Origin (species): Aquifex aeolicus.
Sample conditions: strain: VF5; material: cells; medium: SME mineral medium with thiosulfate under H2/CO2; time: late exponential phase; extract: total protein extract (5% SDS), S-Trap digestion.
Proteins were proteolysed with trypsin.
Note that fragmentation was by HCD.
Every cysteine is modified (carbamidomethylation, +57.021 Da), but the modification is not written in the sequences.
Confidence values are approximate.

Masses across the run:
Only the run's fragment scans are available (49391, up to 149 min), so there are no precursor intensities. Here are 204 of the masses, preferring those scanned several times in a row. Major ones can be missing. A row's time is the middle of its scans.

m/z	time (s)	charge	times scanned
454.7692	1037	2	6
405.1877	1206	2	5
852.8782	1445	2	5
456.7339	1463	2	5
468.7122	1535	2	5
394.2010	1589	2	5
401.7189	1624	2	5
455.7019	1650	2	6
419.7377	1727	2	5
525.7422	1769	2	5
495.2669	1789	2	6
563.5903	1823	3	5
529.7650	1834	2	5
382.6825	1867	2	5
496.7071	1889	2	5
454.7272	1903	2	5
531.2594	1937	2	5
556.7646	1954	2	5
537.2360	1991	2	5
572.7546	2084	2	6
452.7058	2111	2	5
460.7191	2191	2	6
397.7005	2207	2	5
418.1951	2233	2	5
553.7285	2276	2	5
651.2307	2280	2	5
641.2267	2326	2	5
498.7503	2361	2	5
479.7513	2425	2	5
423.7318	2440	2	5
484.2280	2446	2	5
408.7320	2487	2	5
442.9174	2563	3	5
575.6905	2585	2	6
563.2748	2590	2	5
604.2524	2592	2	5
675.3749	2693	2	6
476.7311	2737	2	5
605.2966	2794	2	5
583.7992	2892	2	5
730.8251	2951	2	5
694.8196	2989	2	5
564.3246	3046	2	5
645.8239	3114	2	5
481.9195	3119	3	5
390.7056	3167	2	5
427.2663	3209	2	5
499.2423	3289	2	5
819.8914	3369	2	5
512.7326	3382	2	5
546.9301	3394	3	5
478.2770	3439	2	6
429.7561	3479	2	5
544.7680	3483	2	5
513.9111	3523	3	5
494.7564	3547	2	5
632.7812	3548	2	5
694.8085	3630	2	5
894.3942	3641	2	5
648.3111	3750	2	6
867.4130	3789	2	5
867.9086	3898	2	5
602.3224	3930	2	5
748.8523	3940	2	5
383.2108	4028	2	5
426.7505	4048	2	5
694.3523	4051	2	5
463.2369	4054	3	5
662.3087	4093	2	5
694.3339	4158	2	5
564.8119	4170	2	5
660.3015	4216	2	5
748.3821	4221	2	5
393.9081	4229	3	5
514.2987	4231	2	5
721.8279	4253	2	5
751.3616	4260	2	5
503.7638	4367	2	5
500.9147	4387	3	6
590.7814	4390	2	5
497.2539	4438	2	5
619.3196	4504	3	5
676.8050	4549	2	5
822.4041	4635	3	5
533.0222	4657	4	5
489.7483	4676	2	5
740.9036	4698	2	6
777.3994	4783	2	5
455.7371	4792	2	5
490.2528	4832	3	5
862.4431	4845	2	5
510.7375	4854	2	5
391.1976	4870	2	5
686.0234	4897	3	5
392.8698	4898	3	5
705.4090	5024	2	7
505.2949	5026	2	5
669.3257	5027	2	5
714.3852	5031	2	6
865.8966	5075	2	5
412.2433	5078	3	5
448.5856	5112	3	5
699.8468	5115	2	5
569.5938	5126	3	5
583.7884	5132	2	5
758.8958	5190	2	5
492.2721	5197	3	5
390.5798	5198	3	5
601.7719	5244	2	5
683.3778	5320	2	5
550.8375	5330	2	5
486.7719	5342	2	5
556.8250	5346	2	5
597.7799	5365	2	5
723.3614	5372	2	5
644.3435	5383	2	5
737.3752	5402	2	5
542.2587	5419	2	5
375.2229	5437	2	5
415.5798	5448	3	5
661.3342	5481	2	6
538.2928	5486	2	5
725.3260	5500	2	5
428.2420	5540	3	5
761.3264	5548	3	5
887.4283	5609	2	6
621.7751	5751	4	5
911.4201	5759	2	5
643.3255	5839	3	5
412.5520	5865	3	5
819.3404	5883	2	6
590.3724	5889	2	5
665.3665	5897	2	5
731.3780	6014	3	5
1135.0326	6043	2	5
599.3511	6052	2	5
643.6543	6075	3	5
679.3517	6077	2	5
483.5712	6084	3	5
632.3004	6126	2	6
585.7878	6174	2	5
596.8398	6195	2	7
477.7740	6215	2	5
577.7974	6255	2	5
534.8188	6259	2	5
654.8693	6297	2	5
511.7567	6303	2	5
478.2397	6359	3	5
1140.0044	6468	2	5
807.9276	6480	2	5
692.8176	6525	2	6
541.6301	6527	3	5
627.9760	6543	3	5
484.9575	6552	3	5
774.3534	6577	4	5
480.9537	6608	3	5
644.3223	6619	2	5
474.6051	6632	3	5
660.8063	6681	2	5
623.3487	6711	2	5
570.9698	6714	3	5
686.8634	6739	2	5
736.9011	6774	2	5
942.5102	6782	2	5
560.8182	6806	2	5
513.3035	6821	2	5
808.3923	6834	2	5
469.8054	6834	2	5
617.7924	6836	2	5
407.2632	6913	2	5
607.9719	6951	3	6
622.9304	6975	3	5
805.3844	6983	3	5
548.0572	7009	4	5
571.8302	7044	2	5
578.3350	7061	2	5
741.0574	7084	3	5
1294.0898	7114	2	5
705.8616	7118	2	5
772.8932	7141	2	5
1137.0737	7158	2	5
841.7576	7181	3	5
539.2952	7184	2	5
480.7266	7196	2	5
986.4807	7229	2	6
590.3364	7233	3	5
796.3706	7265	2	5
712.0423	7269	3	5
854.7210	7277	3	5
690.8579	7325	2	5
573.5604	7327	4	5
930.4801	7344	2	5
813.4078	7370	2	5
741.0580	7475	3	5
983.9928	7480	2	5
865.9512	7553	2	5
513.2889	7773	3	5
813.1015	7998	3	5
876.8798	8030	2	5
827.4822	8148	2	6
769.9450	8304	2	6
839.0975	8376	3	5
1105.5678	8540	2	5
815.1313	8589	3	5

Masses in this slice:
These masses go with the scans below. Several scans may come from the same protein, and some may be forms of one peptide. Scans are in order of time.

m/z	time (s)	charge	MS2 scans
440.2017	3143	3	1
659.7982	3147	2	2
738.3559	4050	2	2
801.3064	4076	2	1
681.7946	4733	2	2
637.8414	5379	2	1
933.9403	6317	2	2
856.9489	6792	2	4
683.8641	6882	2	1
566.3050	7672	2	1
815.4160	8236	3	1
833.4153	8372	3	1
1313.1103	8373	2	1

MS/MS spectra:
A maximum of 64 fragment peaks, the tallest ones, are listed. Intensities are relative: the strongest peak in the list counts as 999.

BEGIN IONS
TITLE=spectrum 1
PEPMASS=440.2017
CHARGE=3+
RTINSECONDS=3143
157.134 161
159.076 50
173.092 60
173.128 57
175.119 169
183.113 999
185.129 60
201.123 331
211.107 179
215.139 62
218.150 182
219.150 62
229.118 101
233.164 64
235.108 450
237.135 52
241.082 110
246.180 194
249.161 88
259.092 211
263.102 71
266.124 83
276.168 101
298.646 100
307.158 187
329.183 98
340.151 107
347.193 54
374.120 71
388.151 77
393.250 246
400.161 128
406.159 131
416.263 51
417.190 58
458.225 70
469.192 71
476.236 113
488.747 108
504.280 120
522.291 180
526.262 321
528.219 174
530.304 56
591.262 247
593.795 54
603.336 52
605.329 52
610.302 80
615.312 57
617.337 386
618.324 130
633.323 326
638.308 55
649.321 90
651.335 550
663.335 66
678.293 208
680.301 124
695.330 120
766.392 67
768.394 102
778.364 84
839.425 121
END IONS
Peak identities: y2-NH3 201.12, y2 218.15, a2 235.11, b2 263.10, y3-H2O 329.18, y3 347.19, int. DEE 374.12, b3 400.16, y4-H2O 458.23, y4 476.24, b4 528.22, y5 591.26, y6 678.29
Call: DFHQLSDEEAK, high
Protein: Phosphoribosyltransferase domain-containing protein (aq_059, O66471)

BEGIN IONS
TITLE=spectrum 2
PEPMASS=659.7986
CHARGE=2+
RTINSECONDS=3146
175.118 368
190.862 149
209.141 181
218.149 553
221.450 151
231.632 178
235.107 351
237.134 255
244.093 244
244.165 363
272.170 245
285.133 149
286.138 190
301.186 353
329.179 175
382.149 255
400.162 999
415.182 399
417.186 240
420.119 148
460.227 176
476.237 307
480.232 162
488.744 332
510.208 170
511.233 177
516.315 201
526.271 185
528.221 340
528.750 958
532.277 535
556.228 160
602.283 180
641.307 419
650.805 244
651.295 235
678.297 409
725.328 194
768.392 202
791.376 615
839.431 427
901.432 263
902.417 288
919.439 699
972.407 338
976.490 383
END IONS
The same neutral mass as scan 1, at another charge and at about the same time. The peaks in common include scan 1's b3, b4, y2, y4 and y6.
Peak identities: y2 218.15, a2 235.11, int. FH 285.13, y3-H2O 329.18, b3-H2O 382.15, b3 400.16, y8++ 460.23, y4 476.24, b4-H2O 510.21, b4 528.22, y9++ 528.75, y10++ 602.28, b5 641.31, precursor-H2O++ 650.81, precursor-NH3++ 651.30, y6 678.30, y7 791.38, y8-H2O 901.43, y8-NH3 902.42, y8 919.44, b8 972.41
Call: DFHQLSDEEAK, high
Protein: Phosphoribosyltransferase domain-containing protein (aq_059, O66471)

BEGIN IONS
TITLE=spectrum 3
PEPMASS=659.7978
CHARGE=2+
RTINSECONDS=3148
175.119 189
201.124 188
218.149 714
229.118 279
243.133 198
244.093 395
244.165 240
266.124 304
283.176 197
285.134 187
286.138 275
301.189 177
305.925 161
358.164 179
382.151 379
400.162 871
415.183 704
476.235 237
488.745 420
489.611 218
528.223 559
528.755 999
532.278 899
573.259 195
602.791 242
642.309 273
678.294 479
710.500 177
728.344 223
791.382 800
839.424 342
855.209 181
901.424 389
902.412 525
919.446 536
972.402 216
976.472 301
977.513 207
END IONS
Same precursor as scan 2 and at about the same time. Shared peaks include that scan's b4, b8, y2, y4, y6, y7, y8 and y9++.
Peak identities: y2-NH3 201.12, y2 218.15, int. HQ 266.12, int. FH 285.13, b3-H2O 382.15, b3 400.16, y4 476.24, b4 528.22, y9++ 528.76, y5-H2O 573.26, y6 678.29, b6 728.34, y7 791.38, y8-H2O 901.42, y8-NH3 902.41, y8 919.45, b8 972.40
Call: DFHQLSDEEAK, high
Protein: Phosphoribosyltransferase domain-containing protein (aq_059, O66471)

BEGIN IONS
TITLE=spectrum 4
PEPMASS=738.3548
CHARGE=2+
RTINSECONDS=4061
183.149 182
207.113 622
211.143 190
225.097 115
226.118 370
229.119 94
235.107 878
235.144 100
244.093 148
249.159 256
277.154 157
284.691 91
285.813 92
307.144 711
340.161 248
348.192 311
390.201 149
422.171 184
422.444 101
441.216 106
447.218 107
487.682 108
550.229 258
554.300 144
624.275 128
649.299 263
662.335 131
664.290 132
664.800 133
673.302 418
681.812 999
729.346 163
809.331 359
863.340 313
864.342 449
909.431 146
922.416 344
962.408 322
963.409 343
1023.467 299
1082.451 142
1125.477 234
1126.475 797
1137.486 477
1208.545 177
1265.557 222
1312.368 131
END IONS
Peak identities: a2 183.15, b2 211.14, int. PQ 226.12, int. QD 244.09, y2 307.14, int. PQN 340.16, y3 422.17, y4 550.23, b5 554.30, y10-H2O++ 624.28, y5 649.30, y11-NH3++ 673.30, y11++ 681.81, precursor-H2O++ 729.35, y6 809.33, y7 922.42, y8 1023.47, y9 1137.49, y10 1265.56
Call: LPQNTLCVQDCK, high
Protein: Uncharacterized protein aq_678 (aq_678, O66906)

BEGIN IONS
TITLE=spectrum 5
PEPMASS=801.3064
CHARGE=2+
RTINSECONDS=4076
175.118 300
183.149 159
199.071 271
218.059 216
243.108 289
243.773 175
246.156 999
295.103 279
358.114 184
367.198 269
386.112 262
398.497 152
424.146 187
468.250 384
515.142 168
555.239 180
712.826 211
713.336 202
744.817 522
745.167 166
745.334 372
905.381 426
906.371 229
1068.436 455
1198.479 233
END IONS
Peak identities: nothing assigned
Call: none found

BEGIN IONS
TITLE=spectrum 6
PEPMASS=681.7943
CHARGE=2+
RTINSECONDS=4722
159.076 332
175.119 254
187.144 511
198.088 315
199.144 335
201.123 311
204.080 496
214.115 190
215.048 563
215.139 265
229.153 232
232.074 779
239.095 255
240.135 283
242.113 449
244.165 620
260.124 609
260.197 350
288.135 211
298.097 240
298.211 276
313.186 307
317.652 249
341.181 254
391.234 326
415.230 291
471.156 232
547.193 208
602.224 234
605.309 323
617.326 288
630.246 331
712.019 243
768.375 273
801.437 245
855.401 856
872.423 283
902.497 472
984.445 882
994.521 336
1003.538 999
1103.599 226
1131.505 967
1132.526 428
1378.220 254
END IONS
Peak identities: a2 204.08, b2 232.07, y2 260.20, y5 605.31, y6 768.38, y7 855.40, y8 984.45, y9 1131.51
Call: ACFESYNACLK, high
Protein: Uncharacterized protein aq_678 (aq_678, O66906)

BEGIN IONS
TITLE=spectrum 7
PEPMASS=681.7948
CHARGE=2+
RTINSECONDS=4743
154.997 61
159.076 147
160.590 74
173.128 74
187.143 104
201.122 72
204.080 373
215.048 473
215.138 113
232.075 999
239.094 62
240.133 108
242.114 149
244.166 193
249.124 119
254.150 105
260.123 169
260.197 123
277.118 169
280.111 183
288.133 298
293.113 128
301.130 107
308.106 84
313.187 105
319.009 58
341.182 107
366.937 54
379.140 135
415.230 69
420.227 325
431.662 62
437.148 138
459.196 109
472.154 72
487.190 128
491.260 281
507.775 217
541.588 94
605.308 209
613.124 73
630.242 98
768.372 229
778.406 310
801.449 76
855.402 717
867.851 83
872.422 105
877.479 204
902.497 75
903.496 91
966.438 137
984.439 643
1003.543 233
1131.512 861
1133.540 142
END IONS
Same precursor as scan 6 and at about the same time. Shared peaks include scan 6's b2, y2, y5, y6, y7, y8 and y9.
Peak identities: a2 204.08, b2 232.08, int. FE-CO 249.12, y2 260.20, int. FE 277.12, int. CF-CO 280.11, int. CF 308.11, b3 379.14, y3 420.23, int. CFE 437.15, y4 491.26, y5 605.31, y6 768.37, y7 855.40, y8-H2O 966.44, y8 984.44, y9 1131.51
Call: ACFESYNACLK, high
Protein: Uncharacterized protein aq_678 (aq_678, O66906)

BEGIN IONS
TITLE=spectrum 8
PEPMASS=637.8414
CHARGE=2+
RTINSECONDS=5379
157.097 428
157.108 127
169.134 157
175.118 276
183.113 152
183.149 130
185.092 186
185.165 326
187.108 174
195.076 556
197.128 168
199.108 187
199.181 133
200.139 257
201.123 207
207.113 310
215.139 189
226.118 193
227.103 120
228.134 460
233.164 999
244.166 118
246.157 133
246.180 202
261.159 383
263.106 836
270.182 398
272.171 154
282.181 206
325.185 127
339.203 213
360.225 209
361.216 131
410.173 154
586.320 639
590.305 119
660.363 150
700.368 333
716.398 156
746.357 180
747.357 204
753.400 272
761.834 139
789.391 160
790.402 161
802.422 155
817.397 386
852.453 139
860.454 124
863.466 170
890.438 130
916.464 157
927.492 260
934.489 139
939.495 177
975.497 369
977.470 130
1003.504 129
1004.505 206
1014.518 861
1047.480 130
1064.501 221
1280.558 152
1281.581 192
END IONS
Peak identities: int. GGL 228.13, a2 233.16, y2 246.18, b2 261.16, int. LNP 325.19, y3 360.23, y5 586.32, y6 700.37, y8-H2O 852.45, y9 927.49, y10 1014.52
Call: FLSGGLNPENVK, high
Protein: N-(5'-phosphoribosyl)anthranilate isomerase (trpF, O67853)

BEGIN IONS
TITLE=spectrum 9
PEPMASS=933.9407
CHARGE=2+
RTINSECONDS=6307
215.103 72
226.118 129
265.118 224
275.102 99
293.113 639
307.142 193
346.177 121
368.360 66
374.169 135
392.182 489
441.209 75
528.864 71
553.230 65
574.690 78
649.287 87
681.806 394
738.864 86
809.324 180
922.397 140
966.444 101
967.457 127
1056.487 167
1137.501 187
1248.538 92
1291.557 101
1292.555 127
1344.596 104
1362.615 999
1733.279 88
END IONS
Relative to scan 4, the neutral mass is about 391.17 Da heavier. Recurring here: that scan's y2, y5, y6, y7, y9 and y11++.
Peak identities: int. PQ 226.12, a2 265.12, b2-H2O 275.10, b2 293.11, y2 307.14, b3-H2O 374.17, b3 392.18, int. PQNT 441.21, y5 649.29, y11++ 681.81, y6 809.32, y7 922.40, y9 1137.50, y10-NH3 1248.54, y11-H2O 1344.60, y11 1362.62
Call: EYVLPQNTLCVQDCK, high
Protein: Uncharacterized protein aq_678 (aq_678, O66906)

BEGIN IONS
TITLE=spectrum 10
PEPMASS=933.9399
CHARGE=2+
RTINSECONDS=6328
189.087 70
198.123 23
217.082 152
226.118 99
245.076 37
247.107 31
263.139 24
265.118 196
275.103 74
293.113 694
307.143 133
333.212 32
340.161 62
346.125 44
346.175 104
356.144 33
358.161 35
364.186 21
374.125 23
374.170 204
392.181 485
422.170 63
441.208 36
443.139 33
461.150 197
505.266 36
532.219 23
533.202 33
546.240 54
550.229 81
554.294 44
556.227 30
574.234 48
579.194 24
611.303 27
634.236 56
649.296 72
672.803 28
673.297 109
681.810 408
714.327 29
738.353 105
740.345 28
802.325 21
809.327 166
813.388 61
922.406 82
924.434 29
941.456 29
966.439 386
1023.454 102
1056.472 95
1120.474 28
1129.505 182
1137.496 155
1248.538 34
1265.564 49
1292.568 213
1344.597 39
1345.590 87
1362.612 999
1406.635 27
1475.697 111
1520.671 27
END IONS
Same precursor as scan 9 and at about the same time. Recurring here: that scan's b3, y2, y5, y6, y7, y9, y11 and y11++.
Peak identities: int. PQ-CO 198.12, int. PQ 226.12, int. YV 263.14, a2 265.12, b2-H2O 275.10, b2 293.11, y2 307.14, int. PQN 340.16, a3 364.19, b3-H2O 374.17, b3 392.18, y3 422.17, int. PQNT 441.21, b4 505.27, y4-H2O 532.22, y4-NH3 533.20, y4 550.23, int. PQNTL 554.29, y5 649.30, y11-H2O++ 672.80, y11-NH3++ 673.30, y11++ 681.81, int. PQNTLC 714.33, y12++ 738.35, y6 809.33, y7 922.41, y8 1023.45, y9-NH3 1120.47, y9 1137.50, y10-NH3 1248.54, y10 1265.56, y11-H2O 1344.60, y11-NH3 1345.59, y11 1362.61, y12 1475.70
Call: EYVLPQNTLCVQDCK, high
Protein: Uncharacterized protein aq_678 (aq_678, O66906)

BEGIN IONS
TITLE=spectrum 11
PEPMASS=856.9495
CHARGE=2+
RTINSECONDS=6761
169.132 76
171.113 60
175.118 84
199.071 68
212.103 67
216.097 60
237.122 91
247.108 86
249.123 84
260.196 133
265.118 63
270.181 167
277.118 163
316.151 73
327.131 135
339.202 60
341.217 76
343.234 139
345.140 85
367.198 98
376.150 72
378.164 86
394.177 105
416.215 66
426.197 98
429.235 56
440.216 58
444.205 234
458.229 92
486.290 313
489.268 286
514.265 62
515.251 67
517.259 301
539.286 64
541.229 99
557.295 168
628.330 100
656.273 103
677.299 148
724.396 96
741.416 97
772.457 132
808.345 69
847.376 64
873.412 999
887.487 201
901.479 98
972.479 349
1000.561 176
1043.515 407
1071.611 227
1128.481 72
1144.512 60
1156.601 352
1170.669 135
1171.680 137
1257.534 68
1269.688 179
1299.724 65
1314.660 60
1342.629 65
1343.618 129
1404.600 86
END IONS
Peak identities: int. AV 171.11, b3 216.10, y3-NH3 316.15, b4-H2O 327.13, b4 345.14, a5 416.22, b5-H2O 426.20, int. SEVI 429.24, b5 444.21, y5 517.26, b6-H2O 539.29, b6 557.30, int. PVCPSD 656.27, y6 677.30, b8 741.42, y8 873.41, y9 972.48, y10 1043.52, y11 1156.60, y12 1269.69
Call: GASEVIIAVPVCPSDAK, high
Protein: Phosphoribosyltransferase domain-containing protein (aq_059, O66471)
Probable co-eluting peptide: YTFEVALDASKPEIK/2 at m/z 855.95, with y2 260.20, b2 265.12, y4 486.29, b4 541.23, y7 772.46, y8 887.49, y9 1000.56, y11 1170.67

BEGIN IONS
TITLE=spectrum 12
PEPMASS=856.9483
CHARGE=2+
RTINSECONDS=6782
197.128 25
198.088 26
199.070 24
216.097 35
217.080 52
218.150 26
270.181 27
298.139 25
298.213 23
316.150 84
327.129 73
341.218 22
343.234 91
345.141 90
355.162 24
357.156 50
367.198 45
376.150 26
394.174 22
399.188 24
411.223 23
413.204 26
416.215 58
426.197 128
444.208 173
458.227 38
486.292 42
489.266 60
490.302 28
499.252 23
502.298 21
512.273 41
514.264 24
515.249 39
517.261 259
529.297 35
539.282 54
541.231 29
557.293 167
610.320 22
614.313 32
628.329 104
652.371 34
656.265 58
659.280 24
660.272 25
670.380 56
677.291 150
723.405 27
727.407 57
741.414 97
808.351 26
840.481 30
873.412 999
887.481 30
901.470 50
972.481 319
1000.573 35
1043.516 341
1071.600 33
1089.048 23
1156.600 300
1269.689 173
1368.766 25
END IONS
Same precursor as scan 11 and at about the same time. Shared peaks include scan 11's b8, y5, y6, y8, y9, y10, y11 and y12.
Peak identities: int. VP 197.13, b3-H2O 198.09, int. SE-H2O 199.07, b3 216.10, int. SE 217.08, y2 218.15, int. IIA 298.21, y3-NH3 316.15, b4-H2O 327.13, b4 345.14, int. PVC 357.16, a5 416.22, b5-H2O 426.20, b5 444.21, y5-H2O 499.25, y5 517.26, a6 529.30, b6-H2O 539.28, b6 557.29, b7-H2O 652.37, y6-H2O 659.28, y6-NH3 660.27, b7 670.38, y6 677.29, b8-H2O 723.41, b8 741.41, b9 840.48, y8 873.41, y9 972.48, y10 1043.52, y11 1156.60, y12 1269.69, y13 1368.77
Call: GASEVIIAVPVCPSDAK, high
Protein: Phosphoribosyltransferase domain-containing protein (aq_059, O66471)

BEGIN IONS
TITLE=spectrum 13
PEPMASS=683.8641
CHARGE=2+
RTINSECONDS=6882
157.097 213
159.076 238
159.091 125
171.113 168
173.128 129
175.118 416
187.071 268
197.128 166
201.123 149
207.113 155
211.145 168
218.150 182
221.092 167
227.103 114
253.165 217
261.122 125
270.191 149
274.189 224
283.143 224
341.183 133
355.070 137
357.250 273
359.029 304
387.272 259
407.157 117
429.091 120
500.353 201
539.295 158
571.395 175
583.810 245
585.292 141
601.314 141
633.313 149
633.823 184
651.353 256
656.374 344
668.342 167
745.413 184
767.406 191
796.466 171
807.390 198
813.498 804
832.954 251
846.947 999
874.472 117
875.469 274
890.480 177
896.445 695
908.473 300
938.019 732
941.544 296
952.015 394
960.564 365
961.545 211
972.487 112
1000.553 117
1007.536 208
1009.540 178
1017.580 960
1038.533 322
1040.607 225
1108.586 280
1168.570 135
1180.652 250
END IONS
Peak identities: a2 159.08, y1 175.12, b2 187.07, y2 274.19, y3 387.27, b4 407.16, y4 500.35, y5 571.40, y7-NH3 796.47, y7 813.50, y8 960.56, y9-NH3 1000.55, y9 1017.58, y10 1180.65
Call: GEYGFQNALIVR, fairly high
Protein: Albumin (ALB, P02769, Bos taurus), a common contaminant

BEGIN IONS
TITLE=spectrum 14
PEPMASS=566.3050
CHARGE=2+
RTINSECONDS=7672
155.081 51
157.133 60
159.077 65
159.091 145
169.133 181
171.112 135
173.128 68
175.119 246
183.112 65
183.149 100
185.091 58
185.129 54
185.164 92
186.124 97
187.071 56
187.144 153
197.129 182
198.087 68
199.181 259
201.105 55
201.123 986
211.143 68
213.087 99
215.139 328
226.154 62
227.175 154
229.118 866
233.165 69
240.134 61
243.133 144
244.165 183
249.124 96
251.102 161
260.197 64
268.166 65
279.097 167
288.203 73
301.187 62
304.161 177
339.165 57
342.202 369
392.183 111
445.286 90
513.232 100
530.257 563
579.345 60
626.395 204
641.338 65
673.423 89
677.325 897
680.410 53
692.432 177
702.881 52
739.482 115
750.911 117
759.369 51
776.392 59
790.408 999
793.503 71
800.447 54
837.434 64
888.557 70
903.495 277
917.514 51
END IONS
Peak identities: y1 175.12, int. LI-CO 199.18, a2 201.12, int. LI 227.18, b2 229.12, y2 304.16, y5++ 339.17, b3 342.20, y4-NH3 513.23, y4 530.26, y5 677.33, y6 790.41, y7 903.50
Call: DLILFPEER, high
Protein: FAD:protein FMN transferase (aq_1258, O67299)

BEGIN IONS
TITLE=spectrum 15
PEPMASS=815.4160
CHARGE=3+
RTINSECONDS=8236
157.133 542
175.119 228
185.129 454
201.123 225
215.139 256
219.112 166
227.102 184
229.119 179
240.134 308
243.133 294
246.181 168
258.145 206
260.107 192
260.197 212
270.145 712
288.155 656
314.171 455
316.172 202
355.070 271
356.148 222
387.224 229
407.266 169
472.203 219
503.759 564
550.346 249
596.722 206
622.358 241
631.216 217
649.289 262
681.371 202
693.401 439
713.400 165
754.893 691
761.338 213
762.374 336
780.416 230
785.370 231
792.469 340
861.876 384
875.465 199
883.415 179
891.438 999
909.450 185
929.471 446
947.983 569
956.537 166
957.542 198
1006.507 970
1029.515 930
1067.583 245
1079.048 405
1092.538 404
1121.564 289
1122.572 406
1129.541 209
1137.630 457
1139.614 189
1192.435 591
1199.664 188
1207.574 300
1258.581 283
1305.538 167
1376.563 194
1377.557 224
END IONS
Peak identities: y2 260.20, b3-H2O 270.15, b3 288.16, b4 387.22, y3 407.27, y13++ 754.89, y16++ 891.44, y17++ 947.98, y18++ 1029.52, y19++ 1079.05
Call: SSIVYLGTDPDREGEAIAYFLK, fairly high
Protein: DNA topoisomerase 1 (topA, O66893)
Probable co-eluting peptide: AIEVGAEDVQPGEEVHIIYTVPEELYEVK/4 at m/z 814.66, with b2 185.13, y2 246.18, b3 314.17, y6 780.42, b8 785.37, y8 1006.51

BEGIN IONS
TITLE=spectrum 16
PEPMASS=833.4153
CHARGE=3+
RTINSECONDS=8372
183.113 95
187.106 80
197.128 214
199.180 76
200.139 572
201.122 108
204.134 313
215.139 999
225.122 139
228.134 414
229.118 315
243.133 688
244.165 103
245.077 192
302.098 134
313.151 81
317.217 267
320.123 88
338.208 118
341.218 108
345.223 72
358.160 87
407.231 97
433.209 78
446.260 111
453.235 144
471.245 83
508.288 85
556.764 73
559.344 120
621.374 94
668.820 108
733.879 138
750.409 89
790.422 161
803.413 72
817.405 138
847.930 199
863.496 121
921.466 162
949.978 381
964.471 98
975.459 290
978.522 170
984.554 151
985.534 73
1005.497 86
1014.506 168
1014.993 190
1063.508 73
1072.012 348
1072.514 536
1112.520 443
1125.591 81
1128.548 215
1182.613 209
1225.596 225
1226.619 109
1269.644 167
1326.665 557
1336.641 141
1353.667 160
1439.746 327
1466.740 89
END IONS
Peak identities: y2-NH3 187.11, int. LD-CO 201.12, y2 204.13, a2 215.14, b2-H2O 225.12, int. LD 229.12, b2 243.13, int. DE 245.08, int. DEG 302.10, y3 317.22, int. GFD 320.12, b3-H2O 338.21, int. LDE 358.16, int. GFDL 433.21, y4 446.26, b4-H2O 453.24, b4 471.25, y10++ 556.76, y5 559.34, y12-NH3++ 668.82, y13++ 733.88, y14++ 790.42, y7 803.41, y15++ 847.93, y16++ 921.47, y17++ 949.98, y9 975.46, y18-H2O++ 1005.50, y18++ 1014.51, y19-NH3++ 1063.51, y19++ 1072.01, y19++ 13C 1072.51, y10 1112.52, y20++ 1128.55, y11 1225.60, y12-NH3 1336.64, y12 1353.67, y13 1466.74
Call: ELLDEGFDLIQLHGDEDIELGK, high
Protein: N-(5'-phosphoribosyl)anthranilate isomerase (trpF, O67853)

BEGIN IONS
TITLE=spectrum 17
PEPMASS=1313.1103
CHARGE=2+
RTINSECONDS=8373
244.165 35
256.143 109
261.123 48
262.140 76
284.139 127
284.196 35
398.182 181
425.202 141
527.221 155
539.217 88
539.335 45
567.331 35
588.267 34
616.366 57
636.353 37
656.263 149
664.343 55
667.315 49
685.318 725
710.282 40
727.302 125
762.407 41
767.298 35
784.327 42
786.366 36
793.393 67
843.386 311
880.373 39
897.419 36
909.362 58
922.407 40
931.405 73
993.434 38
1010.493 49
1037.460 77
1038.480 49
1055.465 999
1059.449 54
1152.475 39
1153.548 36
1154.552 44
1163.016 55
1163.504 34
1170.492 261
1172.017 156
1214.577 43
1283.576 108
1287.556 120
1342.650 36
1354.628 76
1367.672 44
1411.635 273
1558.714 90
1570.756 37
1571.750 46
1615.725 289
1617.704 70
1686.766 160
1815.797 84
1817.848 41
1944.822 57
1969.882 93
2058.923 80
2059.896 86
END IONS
Peak identities: int. PW-CO 256.14, int. PY 261.12, y2 262.14, int. PW 284.14, b3 284.20, int. PWN 398.18, y3 425.20, int. PWNE 527.22, int. PYYD 539.22, a5 539.34, b5 567.33, y4 588.27, int. PWNEE 656.26, b6-NH3 664.34, y5 685.32, int. PWNEEA 727.30, y6 786.37, b7-NH3 793.39, y7 843.39, b9 1010.49, y9-H2O 1037.46, y9 1055.47, y10-H2O 1152.48, y10 1170.49, b11 1214.58, y11 1283.58, b13 1342.65, y13 1411.64, y14 1558.71, b15 1570.76, b15 13C 1571.75, y15 1615.73, y16 1686.77, y17 1815.80
Call: LGLPWNEEAGFGAIDPDGTPYYDK, high
Protein: Phosphoribosyltransferase domain-containing protein (aq_059, O66471)

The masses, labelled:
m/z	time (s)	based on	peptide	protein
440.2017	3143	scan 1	DFHQLSDEEAK	Phosphoribosyltransferase domain-containing protein (O66471)
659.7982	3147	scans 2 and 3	DFHQLSDEEAK	Phosphoribosyltransferase domain-containing protein (O66471)
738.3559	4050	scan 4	LPQNTLCVQDCK	aq_678
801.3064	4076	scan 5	no label	-
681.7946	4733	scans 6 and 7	ACFESYNACLK	aq_678
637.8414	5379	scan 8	FLSGGLNPENVK	trpF
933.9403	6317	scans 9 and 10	EYVLPQNTLCVQDCK	aq_678
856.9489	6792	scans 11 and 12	GASEVIIAVPVCPSDAK	Phosphoribosyltransferase domain-containing protein (O66471)
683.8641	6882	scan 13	GEYGFQNALIVR	ALB of Bos taurus, a contaminant
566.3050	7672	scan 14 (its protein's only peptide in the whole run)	DLILFPEER	FAD:protein FMN transferase (O67299) (rests on one peptide)
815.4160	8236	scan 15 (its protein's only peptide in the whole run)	SSIVYLGTDPDREGEAIAYFLK	topA (rests on one peptide)
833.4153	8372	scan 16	ELLDEGFDLIQLHGDEDIELGK	trpF
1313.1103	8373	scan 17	LGLPWNEEAGFGAIDPDGTPYYDK	Phosphoribosyltransferase domain-containing protein (O66471)

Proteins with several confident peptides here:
- Scans 1, 2, 3, 11, 12 and 17: 3 peptides of Phosphoribosyltransferase domain-containing protein (aq_059, O66471). These scans cover residues 17-40, 106-122 and 151-161 of its 175 residues.
- Scans 4, 6, 7, 9 and 10: 3 peptides of Uncharacterized protein aq_678 (aq_678, O66906). These scans cover residues 22-36 and 45-55 of its 192 residues.
- Scans 8 and 16: 2 peptides of N-(5'-phosphoribosyl)anthranilate isomerase (trpF, O67853). These scans cover residues 71-92 and 154-165 of its 204 residues.